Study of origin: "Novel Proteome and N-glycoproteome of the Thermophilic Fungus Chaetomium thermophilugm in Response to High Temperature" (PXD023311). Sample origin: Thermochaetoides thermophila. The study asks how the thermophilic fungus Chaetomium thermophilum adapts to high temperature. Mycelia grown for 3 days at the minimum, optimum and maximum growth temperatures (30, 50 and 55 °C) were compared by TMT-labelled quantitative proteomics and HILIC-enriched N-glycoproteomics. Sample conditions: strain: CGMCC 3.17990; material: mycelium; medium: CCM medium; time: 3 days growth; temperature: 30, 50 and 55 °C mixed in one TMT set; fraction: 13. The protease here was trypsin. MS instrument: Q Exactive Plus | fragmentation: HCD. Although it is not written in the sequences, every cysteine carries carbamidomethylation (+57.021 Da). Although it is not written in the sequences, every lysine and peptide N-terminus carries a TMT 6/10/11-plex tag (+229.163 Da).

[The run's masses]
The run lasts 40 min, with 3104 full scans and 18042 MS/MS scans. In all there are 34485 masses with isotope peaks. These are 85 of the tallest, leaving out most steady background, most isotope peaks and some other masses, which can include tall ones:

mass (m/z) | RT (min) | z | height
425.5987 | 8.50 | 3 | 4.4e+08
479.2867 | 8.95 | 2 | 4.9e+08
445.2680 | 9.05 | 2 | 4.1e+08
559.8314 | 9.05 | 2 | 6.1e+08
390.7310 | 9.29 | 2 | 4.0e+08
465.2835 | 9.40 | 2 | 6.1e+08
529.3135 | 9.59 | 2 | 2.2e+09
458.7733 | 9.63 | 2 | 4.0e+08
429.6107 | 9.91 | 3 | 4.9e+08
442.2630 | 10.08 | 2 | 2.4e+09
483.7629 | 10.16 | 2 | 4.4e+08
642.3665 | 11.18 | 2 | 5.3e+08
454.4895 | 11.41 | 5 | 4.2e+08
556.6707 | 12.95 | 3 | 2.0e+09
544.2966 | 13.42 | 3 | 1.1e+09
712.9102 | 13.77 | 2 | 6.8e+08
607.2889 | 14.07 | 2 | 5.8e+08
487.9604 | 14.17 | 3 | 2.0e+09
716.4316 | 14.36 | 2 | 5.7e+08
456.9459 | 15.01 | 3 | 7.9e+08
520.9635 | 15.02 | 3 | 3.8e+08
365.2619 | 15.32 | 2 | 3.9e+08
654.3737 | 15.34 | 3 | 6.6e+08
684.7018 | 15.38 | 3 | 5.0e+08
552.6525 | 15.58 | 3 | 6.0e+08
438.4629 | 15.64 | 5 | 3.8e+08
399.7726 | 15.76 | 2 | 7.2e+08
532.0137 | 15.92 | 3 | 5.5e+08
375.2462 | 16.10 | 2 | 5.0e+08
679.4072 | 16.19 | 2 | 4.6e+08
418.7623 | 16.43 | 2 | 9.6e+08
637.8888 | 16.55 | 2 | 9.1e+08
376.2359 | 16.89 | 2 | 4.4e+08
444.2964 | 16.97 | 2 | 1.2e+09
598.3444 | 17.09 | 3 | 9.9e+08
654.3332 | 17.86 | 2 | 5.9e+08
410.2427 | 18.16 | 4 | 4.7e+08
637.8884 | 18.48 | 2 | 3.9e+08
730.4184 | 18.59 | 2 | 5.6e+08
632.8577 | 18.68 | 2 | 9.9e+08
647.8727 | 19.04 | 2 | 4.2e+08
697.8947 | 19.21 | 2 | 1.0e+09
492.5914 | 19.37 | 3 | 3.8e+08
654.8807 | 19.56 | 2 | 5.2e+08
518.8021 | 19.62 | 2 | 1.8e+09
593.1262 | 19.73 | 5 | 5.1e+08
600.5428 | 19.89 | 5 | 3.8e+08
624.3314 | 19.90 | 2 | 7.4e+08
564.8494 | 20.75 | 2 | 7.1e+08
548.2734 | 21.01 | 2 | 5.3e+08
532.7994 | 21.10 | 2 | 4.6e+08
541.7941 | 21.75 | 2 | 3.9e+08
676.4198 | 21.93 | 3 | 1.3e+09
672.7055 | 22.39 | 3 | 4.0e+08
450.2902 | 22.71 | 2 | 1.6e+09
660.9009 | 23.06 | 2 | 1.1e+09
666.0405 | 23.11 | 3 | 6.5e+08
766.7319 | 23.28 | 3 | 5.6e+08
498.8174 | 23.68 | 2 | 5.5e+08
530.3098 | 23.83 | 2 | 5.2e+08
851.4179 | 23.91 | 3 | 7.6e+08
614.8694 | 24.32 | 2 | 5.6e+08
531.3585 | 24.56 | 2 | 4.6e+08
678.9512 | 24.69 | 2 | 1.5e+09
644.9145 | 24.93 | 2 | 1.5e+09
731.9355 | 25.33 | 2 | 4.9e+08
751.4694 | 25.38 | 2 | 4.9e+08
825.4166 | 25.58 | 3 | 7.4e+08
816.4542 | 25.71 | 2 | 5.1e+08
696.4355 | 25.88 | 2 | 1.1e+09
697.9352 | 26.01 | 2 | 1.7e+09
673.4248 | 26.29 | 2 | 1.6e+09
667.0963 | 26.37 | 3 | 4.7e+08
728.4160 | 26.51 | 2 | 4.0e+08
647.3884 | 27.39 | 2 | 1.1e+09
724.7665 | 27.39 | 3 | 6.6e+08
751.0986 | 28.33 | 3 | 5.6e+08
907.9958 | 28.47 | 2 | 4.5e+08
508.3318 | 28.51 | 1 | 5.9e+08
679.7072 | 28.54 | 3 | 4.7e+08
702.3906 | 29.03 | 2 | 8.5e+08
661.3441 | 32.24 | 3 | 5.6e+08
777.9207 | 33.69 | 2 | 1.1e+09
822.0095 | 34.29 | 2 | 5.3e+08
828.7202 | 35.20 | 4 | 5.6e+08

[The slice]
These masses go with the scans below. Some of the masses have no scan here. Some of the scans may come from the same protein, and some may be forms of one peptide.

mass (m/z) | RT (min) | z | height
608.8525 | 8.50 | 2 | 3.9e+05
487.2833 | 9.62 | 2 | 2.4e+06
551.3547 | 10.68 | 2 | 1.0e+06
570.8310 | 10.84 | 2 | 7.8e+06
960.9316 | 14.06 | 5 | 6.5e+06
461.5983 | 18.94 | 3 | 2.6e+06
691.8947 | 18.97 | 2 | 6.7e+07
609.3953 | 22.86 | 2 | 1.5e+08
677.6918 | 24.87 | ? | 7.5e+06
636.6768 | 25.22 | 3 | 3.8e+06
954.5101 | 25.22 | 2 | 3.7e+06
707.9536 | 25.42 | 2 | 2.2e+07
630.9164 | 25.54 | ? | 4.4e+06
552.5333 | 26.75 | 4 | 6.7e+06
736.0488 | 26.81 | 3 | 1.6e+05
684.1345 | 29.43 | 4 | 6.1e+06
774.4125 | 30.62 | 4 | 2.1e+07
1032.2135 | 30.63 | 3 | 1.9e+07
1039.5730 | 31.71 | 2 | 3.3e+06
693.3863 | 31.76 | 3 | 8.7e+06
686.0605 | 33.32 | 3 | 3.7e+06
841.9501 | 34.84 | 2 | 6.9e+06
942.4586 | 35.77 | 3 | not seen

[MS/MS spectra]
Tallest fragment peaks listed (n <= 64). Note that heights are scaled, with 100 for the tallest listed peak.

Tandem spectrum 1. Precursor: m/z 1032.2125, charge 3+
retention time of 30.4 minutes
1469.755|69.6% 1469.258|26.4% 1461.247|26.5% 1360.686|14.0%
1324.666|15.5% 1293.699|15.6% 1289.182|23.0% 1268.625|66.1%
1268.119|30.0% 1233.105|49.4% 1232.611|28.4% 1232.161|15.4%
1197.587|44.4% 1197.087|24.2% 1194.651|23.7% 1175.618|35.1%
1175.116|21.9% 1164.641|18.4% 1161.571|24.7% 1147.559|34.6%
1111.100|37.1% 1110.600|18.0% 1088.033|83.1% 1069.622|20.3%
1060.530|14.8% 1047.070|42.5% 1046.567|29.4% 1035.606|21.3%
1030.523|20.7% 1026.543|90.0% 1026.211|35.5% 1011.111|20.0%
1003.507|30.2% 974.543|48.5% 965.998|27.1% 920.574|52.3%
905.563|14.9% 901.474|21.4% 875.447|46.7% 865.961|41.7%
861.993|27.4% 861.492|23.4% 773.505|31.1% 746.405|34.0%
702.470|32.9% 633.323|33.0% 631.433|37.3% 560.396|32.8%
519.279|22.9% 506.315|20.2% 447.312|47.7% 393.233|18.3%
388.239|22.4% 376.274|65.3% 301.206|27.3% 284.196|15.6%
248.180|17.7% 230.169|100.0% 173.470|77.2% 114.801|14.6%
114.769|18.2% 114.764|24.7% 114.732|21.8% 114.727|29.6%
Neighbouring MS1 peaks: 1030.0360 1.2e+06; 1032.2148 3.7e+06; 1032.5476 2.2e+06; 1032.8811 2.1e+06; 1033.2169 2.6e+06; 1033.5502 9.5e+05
Best match: ASMNLEQGSPEKAEEDFAAALAK
Match probability: 99%
Other candidates: none
Peaks accounted for:
- 376.27: y1
- 447.31: y2
- 560.40: y3
- 631.43: y4
- 702.47: y5
- 773.51: y6
- 920.57: y7
- 1035.61: y8
- 1164.64: y9
- 861.49: y12^2
- 974.54: y14^2
- 1046.57: y16^2
- 1110.60: y17^2
- 1175.12: y18^2
- 301.21: b1
- 388.24: b2
- 519.28: b3
- 633.32: b4
- 746.41: b5
- 875.45: b6
- 1003.51: b7
- 1060.53: b8
- 1147.56: b9
- 865.96: b12^2
- 901.47: b13^2
- 966.00: b14^2
- 1030.52: b15^2
- 1088.03: b16^2
- 1161.57: b17^2
- 1197.09: b18^2
- 1232.61: b19^2
- 1268.12: b20^2
- 1324.67: b21^2
- 1026.21: precursor-H2O^3
- 1026.54: precursor-NH3^3
- 230.17: tag ion
- 861.99: y12^2 isotope
- 1047.07: y16^2 isotope
- 1111.10: y17^2 isotope
- 1175.62: y18^2 isotope
- 1197.59: b18^2 isotope
- 1233.11: b19^2 isotope
- 1268.63: b20^2 isotope

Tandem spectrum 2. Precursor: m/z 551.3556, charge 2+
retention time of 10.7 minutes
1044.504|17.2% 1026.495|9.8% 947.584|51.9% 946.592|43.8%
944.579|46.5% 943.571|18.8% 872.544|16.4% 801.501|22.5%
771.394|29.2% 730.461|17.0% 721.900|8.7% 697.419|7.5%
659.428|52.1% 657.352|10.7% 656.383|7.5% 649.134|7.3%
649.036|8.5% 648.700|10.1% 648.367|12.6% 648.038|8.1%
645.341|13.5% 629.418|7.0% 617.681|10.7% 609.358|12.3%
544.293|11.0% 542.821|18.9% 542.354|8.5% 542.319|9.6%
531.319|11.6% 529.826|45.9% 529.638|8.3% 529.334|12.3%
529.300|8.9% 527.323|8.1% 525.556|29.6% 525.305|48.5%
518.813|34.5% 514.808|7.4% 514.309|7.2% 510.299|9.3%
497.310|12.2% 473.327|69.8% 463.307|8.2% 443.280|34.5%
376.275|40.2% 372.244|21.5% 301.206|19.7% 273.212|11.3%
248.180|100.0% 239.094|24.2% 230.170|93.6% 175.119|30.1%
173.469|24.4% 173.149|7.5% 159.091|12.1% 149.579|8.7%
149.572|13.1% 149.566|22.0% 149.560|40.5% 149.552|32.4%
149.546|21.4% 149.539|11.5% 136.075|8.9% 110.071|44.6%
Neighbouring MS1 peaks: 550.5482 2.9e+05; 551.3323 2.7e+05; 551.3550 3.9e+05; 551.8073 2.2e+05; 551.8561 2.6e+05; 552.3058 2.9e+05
Best match: AAAPVSK
Match probability: 75%
Other candidates: none of these, probability 25%
Peaks accounted for:
- 376.28: y1
- 463.31: y2
- 659.43: y4
- 730.46: y5
- 801.50: y6
- 301.21: b1
- 372.24: b2
- 443.28: b3
- 273.21: a1
- 542.35: precursor-H2O^2
- 230.17: tag ion

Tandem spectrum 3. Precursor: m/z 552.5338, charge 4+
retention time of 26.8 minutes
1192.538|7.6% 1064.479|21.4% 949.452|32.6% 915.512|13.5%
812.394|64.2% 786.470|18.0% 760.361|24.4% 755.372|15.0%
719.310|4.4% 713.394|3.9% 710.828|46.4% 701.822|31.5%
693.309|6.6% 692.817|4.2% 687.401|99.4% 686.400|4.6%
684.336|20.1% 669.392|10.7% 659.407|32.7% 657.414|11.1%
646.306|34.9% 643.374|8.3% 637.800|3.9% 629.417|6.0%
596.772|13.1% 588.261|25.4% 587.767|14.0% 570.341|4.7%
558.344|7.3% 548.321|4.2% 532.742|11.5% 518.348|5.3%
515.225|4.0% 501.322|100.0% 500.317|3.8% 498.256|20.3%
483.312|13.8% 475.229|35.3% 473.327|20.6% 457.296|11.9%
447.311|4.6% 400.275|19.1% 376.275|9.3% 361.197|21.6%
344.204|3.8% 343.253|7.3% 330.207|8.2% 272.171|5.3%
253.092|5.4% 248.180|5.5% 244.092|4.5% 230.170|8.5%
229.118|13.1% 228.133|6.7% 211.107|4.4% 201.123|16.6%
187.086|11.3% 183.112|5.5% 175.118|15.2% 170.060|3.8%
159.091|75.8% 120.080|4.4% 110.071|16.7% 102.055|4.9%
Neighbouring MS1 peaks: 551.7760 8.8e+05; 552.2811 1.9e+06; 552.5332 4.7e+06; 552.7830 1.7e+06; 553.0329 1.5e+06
Best match: LGTWVEVQDHGAWHWR selected as M+1
Match probability: 99%
Other candidates: none
Peaks accounted for:
- 175.12: y1
- 361.20: y2
- 498.26: y3
- 684.34: y4
- 755.37: y5
- 812.39: y6
- 949.45: y7
- 475.23: y7^2
- 1064.48: y8
- 532.74: y8^2
- 1192.54: y9
- 596.77: y9^2
- 646.31: y10^2
- 710.83: y11^2
- 760.36: y12^2
- 343.25: b1
- 400.28: b2
- 501.32: b3
- 687.40: b4
- 786.47: b5
- 915.51: b6
- 587.77: y9-H2O^2
- 588.26: y9-NH3^2
- 701.82: y11-H2O^2
- 483.31: b3-H2O
- 669.39: b4-H2O
- 473.33: a3
- 659.41: a4
- 201.12: int(VE-CO)
- 211.11: int(VE-H2O)
- 228.13: int(VQ)
- 229.12: int(VE)
- 244.09: int(QD)
- 253.09: int(DH)
- 102.06: imm(E)
- 110.07: imm(H)
- 159.09: imm(W)
- 230.17: tag ion

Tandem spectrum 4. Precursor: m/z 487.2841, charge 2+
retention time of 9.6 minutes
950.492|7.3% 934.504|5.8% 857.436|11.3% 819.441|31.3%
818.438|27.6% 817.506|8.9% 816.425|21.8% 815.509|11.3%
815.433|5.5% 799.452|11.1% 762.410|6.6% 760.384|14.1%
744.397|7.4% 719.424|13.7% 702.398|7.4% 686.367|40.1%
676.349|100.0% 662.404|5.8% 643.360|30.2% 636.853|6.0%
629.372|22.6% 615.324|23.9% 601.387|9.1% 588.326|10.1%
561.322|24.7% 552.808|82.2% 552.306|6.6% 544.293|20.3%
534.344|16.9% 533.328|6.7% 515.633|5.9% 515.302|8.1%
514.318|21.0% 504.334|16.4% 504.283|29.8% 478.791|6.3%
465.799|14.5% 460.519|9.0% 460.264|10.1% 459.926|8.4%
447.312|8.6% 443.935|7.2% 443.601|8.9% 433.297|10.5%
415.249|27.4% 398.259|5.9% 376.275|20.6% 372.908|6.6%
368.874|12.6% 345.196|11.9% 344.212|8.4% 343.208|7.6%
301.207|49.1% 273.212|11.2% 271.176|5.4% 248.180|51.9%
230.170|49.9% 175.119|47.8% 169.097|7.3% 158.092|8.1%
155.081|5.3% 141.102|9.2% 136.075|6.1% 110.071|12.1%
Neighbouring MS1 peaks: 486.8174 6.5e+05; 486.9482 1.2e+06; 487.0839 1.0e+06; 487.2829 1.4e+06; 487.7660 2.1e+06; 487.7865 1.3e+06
Best match: ANAEAIR
Match probability: 30%
Other candidates: DAQAALR, probability 15%; none of these, probability 55%
Another sequence also explains some of the peaks.
Peaks accounted for (top candidate):
- 175.12: y1
- 301.21: b1
- 415.25: b2
- 615.32: b4
- 686.37: b5
- 799.45: b6
- 158.09: y1-NH3
- 271.18: y2-NH3
- 273.21: a1
- 230.17: tag ion

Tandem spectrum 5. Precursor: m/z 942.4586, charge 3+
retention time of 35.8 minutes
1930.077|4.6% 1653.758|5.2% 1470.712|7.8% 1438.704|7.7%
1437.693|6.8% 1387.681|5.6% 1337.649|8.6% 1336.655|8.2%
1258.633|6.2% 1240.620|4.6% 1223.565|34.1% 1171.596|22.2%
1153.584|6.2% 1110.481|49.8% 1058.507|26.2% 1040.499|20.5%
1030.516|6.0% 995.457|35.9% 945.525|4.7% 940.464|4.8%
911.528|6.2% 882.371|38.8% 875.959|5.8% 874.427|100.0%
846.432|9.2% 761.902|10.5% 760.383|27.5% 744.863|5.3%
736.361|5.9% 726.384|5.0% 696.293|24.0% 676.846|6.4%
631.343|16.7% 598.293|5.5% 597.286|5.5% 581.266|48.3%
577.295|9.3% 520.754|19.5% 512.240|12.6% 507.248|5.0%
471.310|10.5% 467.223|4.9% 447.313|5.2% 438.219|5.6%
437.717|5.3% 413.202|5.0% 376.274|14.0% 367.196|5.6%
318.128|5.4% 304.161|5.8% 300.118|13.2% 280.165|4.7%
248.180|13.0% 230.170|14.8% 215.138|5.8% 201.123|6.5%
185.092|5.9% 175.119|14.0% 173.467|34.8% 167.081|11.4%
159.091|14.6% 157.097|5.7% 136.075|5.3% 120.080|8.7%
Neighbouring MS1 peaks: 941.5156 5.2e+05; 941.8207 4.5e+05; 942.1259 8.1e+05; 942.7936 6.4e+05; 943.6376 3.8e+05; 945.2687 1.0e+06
Best match: QLCENPSLSETLLDLWDGGYER selected as M+1
Match probability: 99%
Other candidates: none
Peaks accounted for:
- 175.12: y1
- 304.16: y2
- 467.22: y3
- 581.27: y5
- 696.29: y6
- 882.37: y7
- 995.46: y8
- 1110.48: y9
- 1223.57: y10
- 1336.66: y11
- 1437.69: y12
- 1653.76: y14
- 471.31: b2
- 631.34: b3
- 760.38: b4
- 874.43: b5
- 1058.51: b7
- 1171.60: b8
- 1258.63: b9
- 1387.68: b10
- 1040.50: b7-H2O
- 1153.58: b8-H2O
- 1240.62: b9-H2O
- 1470.71: b11-H2O
- 846.43: a5
- 1030.52: a7
- 157.10: int(PS-CO)
- 167.08: int(PS-H2O)
- 185.09: int(PS)
- 201.12: int(SL)
- 215.14: int(TL)
- 300.12: int(SET-H2O)
- 318.13: int(SET)
- 136.08: imm(Y)
- 159.09: imm(W)
- 230.17: tag ion
- 1337.65: y11 isotope
- 1438.70: y12 isotope

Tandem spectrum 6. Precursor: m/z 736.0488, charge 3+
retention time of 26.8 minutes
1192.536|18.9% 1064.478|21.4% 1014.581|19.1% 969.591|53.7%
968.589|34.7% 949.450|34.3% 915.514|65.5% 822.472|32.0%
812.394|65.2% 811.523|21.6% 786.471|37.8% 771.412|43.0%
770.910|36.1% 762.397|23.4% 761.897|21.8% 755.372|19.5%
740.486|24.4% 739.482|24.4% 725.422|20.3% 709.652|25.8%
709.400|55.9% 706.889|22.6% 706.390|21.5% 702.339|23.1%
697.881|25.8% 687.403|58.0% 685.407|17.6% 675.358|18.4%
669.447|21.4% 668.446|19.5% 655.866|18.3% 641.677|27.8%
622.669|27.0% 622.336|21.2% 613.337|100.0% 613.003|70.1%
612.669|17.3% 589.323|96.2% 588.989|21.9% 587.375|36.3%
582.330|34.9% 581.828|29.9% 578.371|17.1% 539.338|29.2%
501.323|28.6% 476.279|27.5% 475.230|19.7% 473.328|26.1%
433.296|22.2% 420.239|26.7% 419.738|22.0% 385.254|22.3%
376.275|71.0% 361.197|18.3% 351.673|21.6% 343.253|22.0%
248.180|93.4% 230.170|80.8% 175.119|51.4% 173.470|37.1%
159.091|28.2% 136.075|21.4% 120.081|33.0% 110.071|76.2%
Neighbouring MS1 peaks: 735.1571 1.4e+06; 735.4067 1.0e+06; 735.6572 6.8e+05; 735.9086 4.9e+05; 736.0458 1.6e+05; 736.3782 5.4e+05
Best match: LGTWVEVQDHGAWHWR
Match probability: 90%
Other candidates: none
Peaks accounted for:
- 175.12: y1
- 361.20: y2
- 755.37: y5
- 812.39: y6
- 949.45: y7
- 475.23: y7^2
- 1064.48: y8
- 1192.54: y9
- 343.25: b1
- 501.32: b3
- 687.40: b4
- 786.47: b5
- 915.51: b6
- 1014.58: b7
- 761.90: b12^2
- 473.33: a3
- 110.07: imm(H)
- 159.09: imm(W)
- 230.17: tag ion
- 762.40: b12^2 isotope

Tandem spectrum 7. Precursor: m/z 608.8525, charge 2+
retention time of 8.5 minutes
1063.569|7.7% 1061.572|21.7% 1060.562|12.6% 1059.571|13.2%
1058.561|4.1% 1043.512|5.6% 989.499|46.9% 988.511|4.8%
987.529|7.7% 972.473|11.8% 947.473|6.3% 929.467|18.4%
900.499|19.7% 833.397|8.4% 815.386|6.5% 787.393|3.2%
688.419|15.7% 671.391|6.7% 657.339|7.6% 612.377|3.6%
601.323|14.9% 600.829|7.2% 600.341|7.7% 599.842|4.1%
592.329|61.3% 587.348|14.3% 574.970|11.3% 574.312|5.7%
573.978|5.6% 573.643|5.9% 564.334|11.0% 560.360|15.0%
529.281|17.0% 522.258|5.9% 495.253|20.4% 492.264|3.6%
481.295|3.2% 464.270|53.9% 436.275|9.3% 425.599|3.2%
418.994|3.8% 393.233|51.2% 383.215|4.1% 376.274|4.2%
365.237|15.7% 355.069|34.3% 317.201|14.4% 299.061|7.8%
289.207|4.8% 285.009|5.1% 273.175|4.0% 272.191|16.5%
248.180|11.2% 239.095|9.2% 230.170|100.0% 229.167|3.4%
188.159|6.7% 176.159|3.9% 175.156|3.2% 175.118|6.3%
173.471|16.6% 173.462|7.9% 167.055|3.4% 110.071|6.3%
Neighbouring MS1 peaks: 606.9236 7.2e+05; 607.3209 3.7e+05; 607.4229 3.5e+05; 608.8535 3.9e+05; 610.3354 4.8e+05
Best match: SPDQPSK
Match probability: 40%
Other candidates: none of these, probability 60%
Peaks accounted for:
- 376.27: y1
- 560.36: y3
- 688.42: y4
- 900.50: y6
- 317.20: b1
- 529.28: b3
- 657.34: b4
- 671.39: y4-NH3
- 289.21: a1
- 599.84: precursor-H2O^2
- 600.34: precursor-NH3^2
- 230.17: tag ion

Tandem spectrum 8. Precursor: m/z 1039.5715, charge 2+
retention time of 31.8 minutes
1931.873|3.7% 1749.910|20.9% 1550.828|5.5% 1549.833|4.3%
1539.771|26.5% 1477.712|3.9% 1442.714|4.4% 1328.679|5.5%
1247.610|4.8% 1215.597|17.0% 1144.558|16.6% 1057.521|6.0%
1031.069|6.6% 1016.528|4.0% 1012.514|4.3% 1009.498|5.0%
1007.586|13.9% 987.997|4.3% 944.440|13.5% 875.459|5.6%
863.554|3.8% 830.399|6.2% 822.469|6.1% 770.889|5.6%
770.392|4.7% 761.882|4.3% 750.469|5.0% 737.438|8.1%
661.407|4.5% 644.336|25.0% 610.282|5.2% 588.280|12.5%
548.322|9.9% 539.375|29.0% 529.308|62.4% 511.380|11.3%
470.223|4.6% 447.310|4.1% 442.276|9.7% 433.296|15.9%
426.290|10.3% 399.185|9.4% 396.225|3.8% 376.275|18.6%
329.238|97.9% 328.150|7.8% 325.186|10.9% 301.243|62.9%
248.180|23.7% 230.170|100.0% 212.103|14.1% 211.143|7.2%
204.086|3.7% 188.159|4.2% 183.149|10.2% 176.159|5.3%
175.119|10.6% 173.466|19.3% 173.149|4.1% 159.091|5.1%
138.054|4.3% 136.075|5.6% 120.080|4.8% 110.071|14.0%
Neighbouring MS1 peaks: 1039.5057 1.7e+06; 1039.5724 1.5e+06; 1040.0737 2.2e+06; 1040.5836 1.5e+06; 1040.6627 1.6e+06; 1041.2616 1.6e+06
Best match: VPLPNLASLNADDSPLGR
Match probability: 99%
Other candidates: none
Peaks accounted for:
- 175.12: y1
- 442.28: y4
- 529.31: y5
- 644.34: y6
- 830.40: y8
- 944.44: y9
- 1057.52: y10
- 1144.56: y11
- 1215.60: y12
- 1328.68: y13
- 1442.71: y14
- 1539.77: y15
- 770.39: y15^2
- 1749.91: y17
- 875.46: y17^2
- 329.24: b1
- 426.29: b2
- 539.38: b3
- 750.47: b5
- 863.55: b6
- 1549.83: b13
- 761.88: y15-NH3^2
- 301.24: a1
- 511.38: a3
- 1031.07: precursor-NH3^2
- 183.15: int(PL-CO)
- 211.14: int(PL)
- 212.10: int(PN)
- 325.19: int(LPN)
- 396.23: int(PNLA)
- 230.17: tag ion
- 770.89: y15^2 isotope
- 1550.83: b13 isotope

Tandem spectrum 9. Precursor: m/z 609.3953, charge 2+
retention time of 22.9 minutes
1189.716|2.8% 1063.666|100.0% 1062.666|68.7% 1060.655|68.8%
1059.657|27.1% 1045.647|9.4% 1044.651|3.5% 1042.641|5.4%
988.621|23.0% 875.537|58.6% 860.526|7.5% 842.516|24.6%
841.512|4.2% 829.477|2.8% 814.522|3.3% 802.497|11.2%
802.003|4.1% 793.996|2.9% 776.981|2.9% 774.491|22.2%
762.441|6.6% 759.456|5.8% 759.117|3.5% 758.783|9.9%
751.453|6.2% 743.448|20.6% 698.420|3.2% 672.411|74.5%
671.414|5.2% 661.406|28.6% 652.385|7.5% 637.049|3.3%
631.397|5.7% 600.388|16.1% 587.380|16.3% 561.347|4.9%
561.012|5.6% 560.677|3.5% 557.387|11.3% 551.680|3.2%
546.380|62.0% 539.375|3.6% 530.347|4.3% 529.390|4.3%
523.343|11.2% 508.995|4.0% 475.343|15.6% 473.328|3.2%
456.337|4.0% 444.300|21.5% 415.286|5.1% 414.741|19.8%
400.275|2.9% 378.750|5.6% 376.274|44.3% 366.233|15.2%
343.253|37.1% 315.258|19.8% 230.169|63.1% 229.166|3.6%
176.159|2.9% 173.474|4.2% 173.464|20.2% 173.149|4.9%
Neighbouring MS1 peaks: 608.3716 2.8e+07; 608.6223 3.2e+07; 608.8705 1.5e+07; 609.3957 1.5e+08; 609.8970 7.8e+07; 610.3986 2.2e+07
Best match: LTLDAVK
Match probability: 99%
Other candidates: none
Peaks accounted for:
- 376.27: y1
- 475.34: y2
- 546.38: y3
- 661.41: y4
- 774.49: y5
- 875.54: y6
- 343.25: b1
- 444.30: b2
- 557.39: b3
- 672.41: b4
- 743.45: b5
- 842.52: b6
- 539.38: b3-H2O
- 315.26: a1
- 529.39: a3
- 814.52: a6
- 600.39: precursor-H2O^2
- 230.17: tag ion
Likely also present: LLMTGPK, charge 2, m/z 609.39; its peaks: b2 456.34, y2 473.33, y3 530.35, b3 587.38, y4 631.40, y5 762.44

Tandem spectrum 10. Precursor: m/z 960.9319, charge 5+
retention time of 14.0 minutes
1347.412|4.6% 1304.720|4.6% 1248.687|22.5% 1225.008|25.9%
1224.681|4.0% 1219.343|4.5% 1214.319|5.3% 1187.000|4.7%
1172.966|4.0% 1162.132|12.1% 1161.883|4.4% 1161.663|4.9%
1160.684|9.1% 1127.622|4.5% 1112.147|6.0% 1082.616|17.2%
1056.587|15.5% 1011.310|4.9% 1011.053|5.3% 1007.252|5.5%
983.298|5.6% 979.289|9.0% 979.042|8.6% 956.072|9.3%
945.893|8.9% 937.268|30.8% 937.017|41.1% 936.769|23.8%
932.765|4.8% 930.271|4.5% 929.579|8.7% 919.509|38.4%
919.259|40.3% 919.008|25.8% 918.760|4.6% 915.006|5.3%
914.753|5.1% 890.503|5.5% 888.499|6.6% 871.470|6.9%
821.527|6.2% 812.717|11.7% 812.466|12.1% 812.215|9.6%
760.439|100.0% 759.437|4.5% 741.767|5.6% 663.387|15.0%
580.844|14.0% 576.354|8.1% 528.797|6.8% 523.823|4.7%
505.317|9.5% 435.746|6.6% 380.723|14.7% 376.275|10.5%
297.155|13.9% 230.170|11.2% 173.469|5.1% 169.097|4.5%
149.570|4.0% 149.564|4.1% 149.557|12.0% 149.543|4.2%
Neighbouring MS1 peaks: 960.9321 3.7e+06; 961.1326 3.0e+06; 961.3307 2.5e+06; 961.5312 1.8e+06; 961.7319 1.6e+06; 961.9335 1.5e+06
Best match: FSKPQNPPAQKPSQPASKPSPEPSQDAPAQPSAEK selected as M+1
Match probability: 90%
Other candidates: none
Peaks accounted for:
- 376.28: y1
- 505.32: y2
- 576.35: y3
- 663.39: y4
- 760.44: y5
- 380.72: y5^2
- 888.50: y6
- 1056.59: y8
- 528.80: y8^2
- 1127.62: y9
- 821.53: b3
- 523.82: b5^2
- 1160.68: b6
- 580.84: b6^2
- 956.07: b11^2
- 1112.15: b14^2
- 741.77: b14^3
- 945.89: b18^3
- 1007.25: b20^3
- 1082.62: b22^3
- 1225.01: b26^3
- 1248.69: b27^3
- 1304.72: b29^3
- 1347.41: b30^3
- 871.47: y6-NH3
- 435.75: y6-H2O^2
- 169.10: int(PA)
- 297.16: int(PAQ)
- 230.17: tag ion

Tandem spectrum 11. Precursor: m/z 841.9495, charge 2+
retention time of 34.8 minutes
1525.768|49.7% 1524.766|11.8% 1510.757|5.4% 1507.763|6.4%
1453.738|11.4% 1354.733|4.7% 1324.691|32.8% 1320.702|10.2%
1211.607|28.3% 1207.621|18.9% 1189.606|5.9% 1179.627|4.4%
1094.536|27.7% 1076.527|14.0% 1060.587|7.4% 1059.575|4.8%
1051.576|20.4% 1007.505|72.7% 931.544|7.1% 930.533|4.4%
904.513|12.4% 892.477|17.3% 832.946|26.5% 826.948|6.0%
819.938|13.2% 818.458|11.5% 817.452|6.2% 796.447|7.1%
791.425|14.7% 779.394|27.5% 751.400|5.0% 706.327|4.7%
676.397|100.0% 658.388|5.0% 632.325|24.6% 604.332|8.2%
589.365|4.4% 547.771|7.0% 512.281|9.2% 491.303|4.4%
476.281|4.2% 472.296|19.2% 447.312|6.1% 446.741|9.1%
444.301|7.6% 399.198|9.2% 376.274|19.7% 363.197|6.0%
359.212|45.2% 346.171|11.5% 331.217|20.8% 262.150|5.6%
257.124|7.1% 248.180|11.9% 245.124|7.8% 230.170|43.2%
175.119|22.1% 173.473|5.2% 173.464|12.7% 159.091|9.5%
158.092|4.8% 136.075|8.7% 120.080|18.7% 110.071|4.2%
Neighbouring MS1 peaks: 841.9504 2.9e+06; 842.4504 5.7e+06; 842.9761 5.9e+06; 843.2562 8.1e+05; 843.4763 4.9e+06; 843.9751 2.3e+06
Best match: ELCFLDSLLTSR
Match probability: 99%
Other candidates: none
Peaks accounted for:
- 175.12: y1
- 262.15: y2
- 363.20: y3
- 476.28: y4
- 589.37: y5
- 676.40: y6
- 791.43: y7
- 904.51: y8
- 1051.58: y9
- 1211.61: y10
- 1324.69: y11
- 359.21: b1
- 472.30: b2
- 632.33: b3
- 779.39: b4
- 892.48: b5
- 1007.51: b6
- 1094.54: b7
- 1207.62: b8
- 1320.70: b9
- 158.09: y1-NH3
- 245.12: y2-NH3
- 346.17: y3-NH3
- 658.39: y6-H2O
- 1076.53: b7-H2O
- 1189.61: b8-H2O
- 331.22: a1
- 444.30: a2
- 604.33: a3
- 751.40: a4
- 1179.63: a8
- 832.95: precursor-H2O^2
- 120.08: imm(F)
- 230.17: tag ion

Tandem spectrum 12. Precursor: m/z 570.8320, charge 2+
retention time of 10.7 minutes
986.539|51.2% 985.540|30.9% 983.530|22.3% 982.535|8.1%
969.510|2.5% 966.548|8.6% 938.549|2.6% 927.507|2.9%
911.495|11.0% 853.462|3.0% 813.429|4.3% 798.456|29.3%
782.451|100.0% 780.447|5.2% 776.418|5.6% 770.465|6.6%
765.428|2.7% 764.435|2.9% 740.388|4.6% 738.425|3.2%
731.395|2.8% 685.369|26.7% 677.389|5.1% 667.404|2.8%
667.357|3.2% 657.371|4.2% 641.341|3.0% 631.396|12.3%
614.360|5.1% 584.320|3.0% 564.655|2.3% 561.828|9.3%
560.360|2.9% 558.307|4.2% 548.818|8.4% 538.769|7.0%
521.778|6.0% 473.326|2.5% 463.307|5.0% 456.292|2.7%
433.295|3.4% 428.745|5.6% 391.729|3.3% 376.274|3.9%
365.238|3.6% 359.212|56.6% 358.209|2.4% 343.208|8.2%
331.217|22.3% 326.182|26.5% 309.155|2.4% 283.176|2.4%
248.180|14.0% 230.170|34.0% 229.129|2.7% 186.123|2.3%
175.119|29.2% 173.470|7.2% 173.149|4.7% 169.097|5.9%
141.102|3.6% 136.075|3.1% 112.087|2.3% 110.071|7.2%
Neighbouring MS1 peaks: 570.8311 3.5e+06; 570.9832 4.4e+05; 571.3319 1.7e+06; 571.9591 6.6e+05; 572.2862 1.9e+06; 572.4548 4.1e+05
Best match: EPAGTIPAR
Match probability: 99%
Other candidates: none
Peaks accounted for:
- 175.12: y1
- 343.21: y3
- 456.29: y4
- 614.36: y6
- 782.45: y8
- 391.73: y8^2
- 359.21: b1
- 584.32: b4
- 685.37: b5
- 798.46: b6
- 966.55: b8
- 229.13: y2-NH3
- 326.18: y3-NH3
- 764.44: y8-H2O
- 765.43: y8-NH3
- 667.36: b5-H2O
- 780.45: b6-H2O
- 331.22: a1
- 657.37: a5
- 770.47: a6
- 938.55: a8
- 561.83: precursor-H2O^2
- 141.10: int(PA-CO)
- 169.10: int(PA)
- 112.09: imm(R-NH3)
- 230.17: tag ion

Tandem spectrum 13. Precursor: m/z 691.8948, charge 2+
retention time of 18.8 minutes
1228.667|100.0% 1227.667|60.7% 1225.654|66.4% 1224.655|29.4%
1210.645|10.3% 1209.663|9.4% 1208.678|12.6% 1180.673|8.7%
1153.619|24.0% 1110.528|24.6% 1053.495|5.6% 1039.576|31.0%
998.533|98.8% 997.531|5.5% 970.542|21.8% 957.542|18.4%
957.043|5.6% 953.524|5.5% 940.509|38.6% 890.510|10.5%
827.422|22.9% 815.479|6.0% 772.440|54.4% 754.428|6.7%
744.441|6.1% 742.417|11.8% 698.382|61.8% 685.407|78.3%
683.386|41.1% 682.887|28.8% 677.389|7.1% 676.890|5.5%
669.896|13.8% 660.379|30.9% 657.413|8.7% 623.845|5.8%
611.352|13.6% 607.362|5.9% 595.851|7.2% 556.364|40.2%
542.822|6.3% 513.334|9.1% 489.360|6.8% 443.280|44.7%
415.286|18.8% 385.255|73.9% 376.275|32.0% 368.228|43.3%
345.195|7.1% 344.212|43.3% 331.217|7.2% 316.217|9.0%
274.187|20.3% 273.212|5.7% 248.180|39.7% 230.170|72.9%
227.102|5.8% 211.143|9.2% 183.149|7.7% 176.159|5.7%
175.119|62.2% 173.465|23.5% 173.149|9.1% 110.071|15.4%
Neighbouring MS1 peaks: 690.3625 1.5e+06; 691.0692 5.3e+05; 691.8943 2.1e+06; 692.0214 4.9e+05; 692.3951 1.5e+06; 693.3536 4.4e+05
Best match: NVLESPEPLR
Match probability: 99%
Other candidates: none
Peaks accounted for:
- 175.12: y1
- 385.26: y3
- 611.35: y5
- 698.38: y6
- 827.42: y7
- 940.51: y8
- 1039.58: y9
- 344.21: b1
- 443.28: b2
- 556.36: b3
- 685.41: b4
- 772.44: b5
- 998.53: b7
- 1208.68: b9
- 368.23: y3-NH3
- 754.43: b5-H2O
- 316.22: a1
- 415.29: a2
- 657.41: a4
- 744.44: a5
- 970.54: a7
- 1180.67: a9
- 682.89: precursor-H2O^2
- 683.39: precursor-NH3^2
- 183.15: int(PL-CO)
- 211.14: int(PL)
- 227.10: int(PE)
- 230.17: tag ion

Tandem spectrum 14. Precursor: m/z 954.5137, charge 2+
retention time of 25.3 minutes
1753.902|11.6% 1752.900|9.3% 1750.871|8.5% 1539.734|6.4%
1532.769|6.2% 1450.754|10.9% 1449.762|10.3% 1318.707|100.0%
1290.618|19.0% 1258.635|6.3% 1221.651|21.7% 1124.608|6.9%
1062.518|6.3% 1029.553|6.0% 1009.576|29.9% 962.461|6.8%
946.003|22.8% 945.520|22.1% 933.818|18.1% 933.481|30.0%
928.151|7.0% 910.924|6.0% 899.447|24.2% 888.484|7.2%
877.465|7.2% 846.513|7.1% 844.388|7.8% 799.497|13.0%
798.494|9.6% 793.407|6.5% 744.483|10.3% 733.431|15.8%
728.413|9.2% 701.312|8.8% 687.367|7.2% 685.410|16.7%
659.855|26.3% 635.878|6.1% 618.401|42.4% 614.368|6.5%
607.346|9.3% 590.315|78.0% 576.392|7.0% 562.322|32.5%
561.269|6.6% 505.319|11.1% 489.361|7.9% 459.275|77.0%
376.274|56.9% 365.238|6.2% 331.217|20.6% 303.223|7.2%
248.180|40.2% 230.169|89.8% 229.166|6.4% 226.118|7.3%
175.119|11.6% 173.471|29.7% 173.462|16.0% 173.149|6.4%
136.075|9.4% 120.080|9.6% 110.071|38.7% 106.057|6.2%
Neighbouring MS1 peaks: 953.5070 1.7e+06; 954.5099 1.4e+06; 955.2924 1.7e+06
Best match: TQMPPDYIDLEK
Match probability: 99%
Other candidates: none
Peaks accounted for:
- 376.27: y1
- 505.32: y2
- 618.40: y3
- 733.43: y4
- 846.51: y5
- 1009.58: y6
- 1124.61: y7
- 1221.65: y8
- 1318.71: y9
- 659.86: y9^2
- 1449.76: y10
- 331.22: b1
- 459.28: b2
- 590.32: b3
- 687.37: b4
- 899.45: b6
- 1062.52: b7
- 1290.62: b9
- 303.22: a1
- 562.32: a3
- 946.00: precursor-NH3^2
- 701.31: int(PPDYID)
- 136.08: imm(Y)
- 230.17: tag ion
- 1450.75: y10 isotope

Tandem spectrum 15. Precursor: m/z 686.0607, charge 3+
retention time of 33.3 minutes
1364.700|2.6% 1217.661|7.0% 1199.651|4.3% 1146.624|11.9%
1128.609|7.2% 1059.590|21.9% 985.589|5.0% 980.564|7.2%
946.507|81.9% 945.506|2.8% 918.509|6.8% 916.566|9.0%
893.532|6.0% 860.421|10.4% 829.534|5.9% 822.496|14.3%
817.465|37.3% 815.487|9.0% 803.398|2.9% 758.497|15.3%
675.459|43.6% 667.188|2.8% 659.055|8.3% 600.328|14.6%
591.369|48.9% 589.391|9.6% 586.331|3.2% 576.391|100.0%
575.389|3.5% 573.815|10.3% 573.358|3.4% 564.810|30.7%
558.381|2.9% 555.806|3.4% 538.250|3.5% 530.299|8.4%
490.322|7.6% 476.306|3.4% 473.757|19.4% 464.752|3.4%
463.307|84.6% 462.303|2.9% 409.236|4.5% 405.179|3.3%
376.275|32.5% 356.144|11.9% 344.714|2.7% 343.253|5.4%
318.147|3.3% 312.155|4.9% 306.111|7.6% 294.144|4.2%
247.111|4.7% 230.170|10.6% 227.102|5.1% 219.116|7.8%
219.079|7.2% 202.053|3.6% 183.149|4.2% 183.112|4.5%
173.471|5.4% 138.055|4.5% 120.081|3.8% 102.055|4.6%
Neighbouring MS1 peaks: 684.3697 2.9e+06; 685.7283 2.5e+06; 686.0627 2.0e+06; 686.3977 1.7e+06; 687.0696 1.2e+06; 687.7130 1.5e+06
Best match: not identified

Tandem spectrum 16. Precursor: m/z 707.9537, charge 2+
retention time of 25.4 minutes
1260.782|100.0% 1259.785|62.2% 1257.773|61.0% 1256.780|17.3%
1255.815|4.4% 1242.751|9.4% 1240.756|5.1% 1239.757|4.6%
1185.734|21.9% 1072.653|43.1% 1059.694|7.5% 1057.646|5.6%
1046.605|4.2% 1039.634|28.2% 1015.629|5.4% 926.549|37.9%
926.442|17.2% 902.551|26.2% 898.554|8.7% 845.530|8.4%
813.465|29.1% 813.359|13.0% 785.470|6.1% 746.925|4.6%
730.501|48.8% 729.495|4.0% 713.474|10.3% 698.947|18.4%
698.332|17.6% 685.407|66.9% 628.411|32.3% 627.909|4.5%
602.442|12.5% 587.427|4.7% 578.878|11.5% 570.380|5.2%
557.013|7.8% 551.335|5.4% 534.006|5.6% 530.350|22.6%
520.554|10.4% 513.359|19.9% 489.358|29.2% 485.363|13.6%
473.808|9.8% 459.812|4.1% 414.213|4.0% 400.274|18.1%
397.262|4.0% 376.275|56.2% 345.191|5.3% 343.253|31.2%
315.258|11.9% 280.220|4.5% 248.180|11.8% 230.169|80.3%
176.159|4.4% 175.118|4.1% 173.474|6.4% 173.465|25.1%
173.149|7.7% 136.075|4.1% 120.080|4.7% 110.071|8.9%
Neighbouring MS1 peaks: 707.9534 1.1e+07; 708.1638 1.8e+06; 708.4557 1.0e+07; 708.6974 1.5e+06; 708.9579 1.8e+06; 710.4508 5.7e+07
Best match: LGLGDQIIK
Match probability: 99%
Other candidates: none
Peaks accounted for:
- 376.28: y1
- 489.36: y2
- 602.44: y3
- 730.50: y4
- 845.53: y5
- 902.55: y6
- 1015.63: y7
- 1072.65: y8
- 343.25: b1
- 400.27: b2
- 513.36: b3
- 570.38: b4
- 685.41: b5
- 813.47: b6
- 926.55: b7
- 1039.63: b8
- 713.47: y4-NH3
- 315.26: a1
- 485.36: a3
- 785.47: a6
- 898.55: a7
- 698.95: precursor-H2O^2
- 230.17: tag ion

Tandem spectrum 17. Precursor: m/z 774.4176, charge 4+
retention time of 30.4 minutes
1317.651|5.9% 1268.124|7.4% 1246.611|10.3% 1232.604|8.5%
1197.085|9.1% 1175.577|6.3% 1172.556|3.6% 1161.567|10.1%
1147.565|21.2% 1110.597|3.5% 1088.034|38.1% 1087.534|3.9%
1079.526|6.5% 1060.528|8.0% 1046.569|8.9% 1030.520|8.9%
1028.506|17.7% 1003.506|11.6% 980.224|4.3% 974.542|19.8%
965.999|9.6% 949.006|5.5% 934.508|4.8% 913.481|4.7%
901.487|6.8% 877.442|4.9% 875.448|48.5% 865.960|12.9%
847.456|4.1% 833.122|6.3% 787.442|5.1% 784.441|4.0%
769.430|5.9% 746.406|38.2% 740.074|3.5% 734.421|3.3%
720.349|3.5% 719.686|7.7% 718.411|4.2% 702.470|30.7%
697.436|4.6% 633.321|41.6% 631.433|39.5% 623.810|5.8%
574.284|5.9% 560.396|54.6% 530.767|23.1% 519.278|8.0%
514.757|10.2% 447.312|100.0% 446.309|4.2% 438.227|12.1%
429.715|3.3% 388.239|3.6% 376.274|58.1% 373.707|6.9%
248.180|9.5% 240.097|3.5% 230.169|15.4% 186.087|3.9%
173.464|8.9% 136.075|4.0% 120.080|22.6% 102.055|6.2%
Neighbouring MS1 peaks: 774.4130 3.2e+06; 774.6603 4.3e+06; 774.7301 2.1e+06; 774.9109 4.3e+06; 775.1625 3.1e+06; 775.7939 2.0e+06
The same neutral mass as scan 1, at another charge and at about the same time. Recurring here: that scan's y1, y2, y3, y4, y5, y14^2, y16^2 and y17^2.
Best match: ASMNLEQGSPEKAEEDFAAALAK
Match probability: 90%
Other candidates: none
Peaks accounted for:
- 376.27: y1
- 447.31: y2
- 560.40: y3
- 631.43: y4
- 702.47: y5
- 974.54: y14^2
- 1046.57: y16^2
- 1110.60: y17^2
- 388.24: b2
- 519.28: b3
- 633.32: b4
- 746.41: b5
- 875.45: b6
- 1003.51: b7
- 1060.53: b8
- 1147.57: b9
- 865.96: b12^2
- 966.00: b14^2
- 1030.52: b15^2
- 1088.03: b16^2
- 1161.57: b17^2
- 1197.09: b18^2
- 1232.60: b19^2
- 1268.12: b20^2
- 1079.53: b16-NH3^2
- 718.41: a5
- 847.46: a6
- 186.09: int(QG)
- 784.44: int(PEKAE)
- 913.48: int(PEKAEE)
- 102.06: imm(E)
- 120.08: imm(F)
- 230.17: tag ion

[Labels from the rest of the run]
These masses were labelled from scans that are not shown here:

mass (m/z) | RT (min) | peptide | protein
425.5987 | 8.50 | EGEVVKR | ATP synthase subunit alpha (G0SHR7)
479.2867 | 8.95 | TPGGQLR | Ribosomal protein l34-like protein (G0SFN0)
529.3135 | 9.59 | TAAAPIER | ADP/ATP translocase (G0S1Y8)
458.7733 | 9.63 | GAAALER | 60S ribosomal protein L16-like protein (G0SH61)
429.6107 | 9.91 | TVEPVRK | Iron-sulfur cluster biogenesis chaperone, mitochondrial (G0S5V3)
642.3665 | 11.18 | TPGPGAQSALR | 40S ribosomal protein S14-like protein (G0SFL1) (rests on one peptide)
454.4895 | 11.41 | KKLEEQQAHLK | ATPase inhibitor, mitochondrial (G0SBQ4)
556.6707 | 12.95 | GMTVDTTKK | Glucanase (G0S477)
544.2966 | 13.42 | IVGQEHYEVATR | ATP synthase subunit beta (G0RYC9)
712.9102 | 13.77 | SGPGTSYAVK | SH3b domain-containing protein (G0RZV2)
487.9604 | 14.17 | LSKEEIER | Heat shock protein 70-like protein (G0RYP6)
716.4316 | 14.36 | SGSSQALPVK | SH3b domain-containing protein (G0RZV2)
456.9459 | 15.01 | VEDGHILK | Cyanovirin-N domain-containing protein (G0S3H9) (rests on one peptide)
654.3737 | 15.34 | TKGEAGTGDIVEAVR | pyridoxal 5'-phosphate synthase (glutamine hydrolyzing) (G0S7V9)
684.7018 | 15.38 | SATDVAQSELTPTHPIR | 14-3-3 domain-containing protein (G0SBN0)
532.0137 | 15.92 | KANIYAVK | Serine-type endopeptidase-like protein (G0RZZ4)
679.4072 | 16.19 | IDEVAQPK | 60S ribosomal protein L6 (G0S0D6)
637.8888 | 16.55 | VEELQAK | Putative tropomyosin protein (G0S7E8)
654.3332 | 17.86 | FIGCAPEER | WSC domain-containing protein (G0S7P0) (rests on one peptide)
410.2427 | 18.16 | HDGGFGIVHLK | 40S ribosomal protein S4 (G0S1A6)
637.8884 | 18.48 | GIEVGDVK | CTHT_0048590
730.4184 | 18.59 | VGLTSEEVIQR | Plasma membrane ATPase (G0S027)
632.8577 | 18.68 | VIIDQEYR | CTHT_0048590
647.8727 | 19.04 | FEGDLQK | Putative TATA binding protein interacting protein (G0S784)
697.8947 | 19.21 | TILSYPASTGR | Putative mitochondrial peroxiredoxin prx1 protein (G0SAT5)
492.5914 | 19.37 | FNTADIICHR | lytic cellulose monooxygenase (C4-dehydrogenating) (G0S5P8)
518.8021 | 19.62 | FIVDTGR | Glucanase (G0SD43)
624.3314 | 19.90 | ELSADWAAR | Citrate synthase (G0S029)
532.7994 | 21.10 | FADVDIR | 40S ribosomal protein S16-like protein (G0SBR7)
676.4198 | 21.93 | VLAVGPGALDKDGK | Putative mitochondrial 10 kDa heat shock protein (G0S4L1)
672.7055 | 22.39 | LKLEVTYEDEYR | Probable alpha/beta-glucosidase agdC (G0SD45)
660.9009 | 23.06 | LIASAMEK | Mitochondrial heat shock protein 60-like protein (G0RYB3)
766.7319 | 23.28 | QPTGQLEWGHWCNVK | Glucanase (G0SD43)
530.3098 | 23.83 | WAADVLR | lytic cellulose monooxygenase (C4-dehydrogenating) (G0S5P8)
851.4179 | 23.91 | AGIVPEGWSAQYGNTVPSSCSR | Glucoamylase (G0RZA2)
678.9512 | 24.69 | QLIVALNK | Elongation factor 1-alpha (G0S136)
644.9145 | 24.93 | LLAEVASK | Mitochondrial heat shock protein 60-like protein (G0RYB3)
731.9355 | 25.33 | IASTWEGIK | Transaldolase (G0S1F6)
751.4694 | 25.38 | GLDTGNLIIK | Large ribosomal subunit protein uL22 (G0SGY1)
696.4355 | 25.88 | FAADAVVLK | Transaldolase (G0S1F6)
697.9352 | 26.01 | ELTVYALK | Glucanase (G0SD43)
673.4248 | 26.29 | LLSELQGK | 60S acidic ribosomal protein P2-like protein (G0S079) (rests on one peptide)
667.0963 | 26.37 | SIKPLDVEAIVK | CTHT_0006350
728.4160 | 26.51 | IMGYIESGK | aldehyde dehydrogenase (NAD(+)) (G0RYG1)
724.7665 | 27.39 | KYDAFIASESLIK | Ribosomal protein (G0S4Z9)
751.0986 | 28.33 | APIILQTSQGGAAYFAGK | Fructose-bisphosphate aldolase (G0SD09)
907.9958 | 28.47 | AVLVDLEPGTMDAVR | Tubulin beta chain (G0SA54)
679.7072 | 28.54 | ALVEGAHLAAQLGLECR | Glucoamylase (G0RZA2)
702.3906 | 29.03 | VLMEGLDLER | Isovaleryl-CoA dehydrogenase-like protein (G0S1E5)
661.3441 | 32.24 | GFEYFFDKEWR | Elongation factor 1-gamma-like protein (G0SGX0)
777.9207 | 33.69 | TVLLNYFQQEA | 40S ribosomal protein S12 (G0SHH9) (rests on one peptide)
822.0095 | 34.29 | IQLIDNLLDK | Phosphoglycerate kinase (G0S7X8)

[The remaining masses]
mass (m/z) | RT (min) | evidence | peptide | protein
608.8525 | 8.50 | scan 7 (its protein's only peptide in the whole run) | SPDQPSK (only a guess) | Translation initiation factor IF-2, mitochondrial (G0S2J5), if the peptide is right (rests on one peptide)
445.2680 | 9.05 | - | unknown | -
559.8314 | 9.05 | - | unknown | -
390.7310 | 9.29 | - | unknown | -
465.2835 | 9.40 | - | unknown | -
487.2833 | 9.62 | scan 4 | ANAEAIR (only a guess) | -
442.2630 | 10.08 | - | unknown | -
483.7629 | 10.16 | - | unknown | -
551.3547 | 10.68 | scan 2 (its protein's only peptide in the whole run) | AAAPVSK (uncertain) | Uncharacterized protein (G0SEA5), if the peptide is right (rests on one peptide)
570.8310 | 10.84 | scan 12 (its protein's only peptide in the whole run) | EPAGTIPAR | SET domain-containing protein (G0SC03) (rests on one peptide)
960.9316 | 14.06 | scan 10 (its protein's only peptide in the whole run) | FSKPQNPPAQKPSQPASKPSPEPSQDAPAQPSAEK selected as M+1 | Mitochondrial import inner membrane translocase subunit TIM50 (G0SI68) (rests on one peptide)
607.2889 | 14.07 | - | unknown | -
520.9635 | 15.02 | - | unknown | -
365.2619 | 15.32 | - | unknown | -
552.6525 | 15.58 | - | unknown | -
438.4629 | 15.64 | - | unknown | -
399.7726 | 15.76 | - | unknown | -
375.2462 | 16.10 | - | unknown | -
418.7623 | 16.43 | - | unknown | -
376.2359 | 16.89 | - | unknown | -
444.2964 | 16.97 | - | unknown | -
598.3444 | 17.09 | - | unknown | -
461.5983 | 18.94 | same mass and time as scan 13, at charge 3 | NVLESPEPLR | Putative golgi vesicle protein (G0S5H3)
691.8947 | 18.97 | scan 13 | NVLESPEPLR | Putative golgi vesicle protein (G0S5H3)
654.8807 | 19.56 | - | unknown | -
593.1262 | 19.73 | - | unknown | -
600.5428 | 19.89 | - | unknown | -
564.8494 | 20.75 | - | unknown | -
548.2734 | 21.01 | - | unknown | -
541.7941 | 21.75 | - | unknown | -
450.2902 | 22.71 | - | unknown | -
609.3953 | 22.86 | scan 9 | LTLDAVK | Putative golgi vesicle protein (G0S5H3)
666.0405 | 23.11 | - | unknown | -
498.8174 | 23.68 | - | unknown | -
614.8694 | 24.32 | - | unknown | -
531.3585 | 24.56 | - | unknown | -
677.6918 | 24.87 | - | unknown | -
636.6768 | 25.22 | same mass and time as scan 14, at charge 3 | TQMPPDYIDLEK | Putative golgi vesicle protein (G0S5H3)
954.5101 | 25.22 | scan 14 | TQMPPDYIDLEK | Putative golgi vesicle protein (G0S5H3)
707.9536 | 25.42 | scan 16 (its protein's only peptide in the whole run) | LGLGDQIIK | Cyclin-dependent kinase 1 (G0SAC8) (rests on one peptide)
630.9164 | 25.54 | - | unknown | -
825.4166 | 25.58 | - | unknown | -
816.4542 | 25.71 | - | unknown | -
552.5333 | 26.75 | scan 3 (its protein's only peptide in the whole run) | LGTWVEVQDHGAWHWR selected as M+1 | PARP-type domain-containing protein (G0S1R7) (rests on one peptide)
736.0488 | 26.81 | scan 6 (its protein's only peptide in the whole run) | LGTWVEVQDHGAWHWR | PARP-type domain-containing protein (G0S1R7) (rests on one peptide)
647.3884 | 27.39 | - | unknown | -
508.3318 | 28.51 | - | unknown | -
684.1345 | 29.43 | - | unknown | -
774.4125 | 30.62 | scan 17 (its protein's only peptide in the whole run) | ASMNLEQGSPEKAEEDFAAALAK | Mitochondrial import receptor subunit-like protein (G0SE88) (rests on one peptide)
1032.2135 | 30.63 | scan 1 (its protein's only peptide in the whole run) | ASMNLEQGSPEKAEEDFAAALAK | Mitochondrial import receptor subunit-like protein (G0SE88) (rests on one peptide)
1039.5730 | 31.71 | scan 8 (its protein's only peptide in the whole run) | VPLPNLASLNADDSPLGR | Threonylcarbamoyl-AMP synthase (G0SCG4) (rests on one peptide)
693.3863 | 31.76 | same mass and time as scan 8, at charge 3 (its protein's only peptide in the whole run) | VPLPNLASLNADDSPLGR | Threonylcarbamoyl-AMP synthase (G0SCG4) (rests on one peptide)
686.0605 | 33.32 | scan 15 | unknown | -
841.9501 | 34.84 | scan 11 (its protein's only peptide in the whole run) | ELCFLDSLLTSR | Protein prenyltransferase (G0S1H3) (rests on one peptide)
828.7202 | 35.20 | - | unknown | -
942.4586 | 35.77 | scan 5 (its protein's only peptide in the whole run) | QLCENPSLSETLLDLWDGGYER selected as M+1 | SET domain-containing protein (G0SC03) (rests on one peptide)

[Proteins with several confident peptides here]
- Scans 5 and 12: 2 peptides of SET domain-containing protein (CTHT_0055420, G0SC03, Chaetomium thermophilum). These scans cover residues 15-23 and 397-418 of its 713 residues.
- Scans 9, 13 and 14: 3 peptides of Putative golgi vesicle protein (CTHT_0032960, G0S5H3, Chaetomium thermophilum). These scans cover residues 40-51, 208-214 and 267-276 of its 321 residues.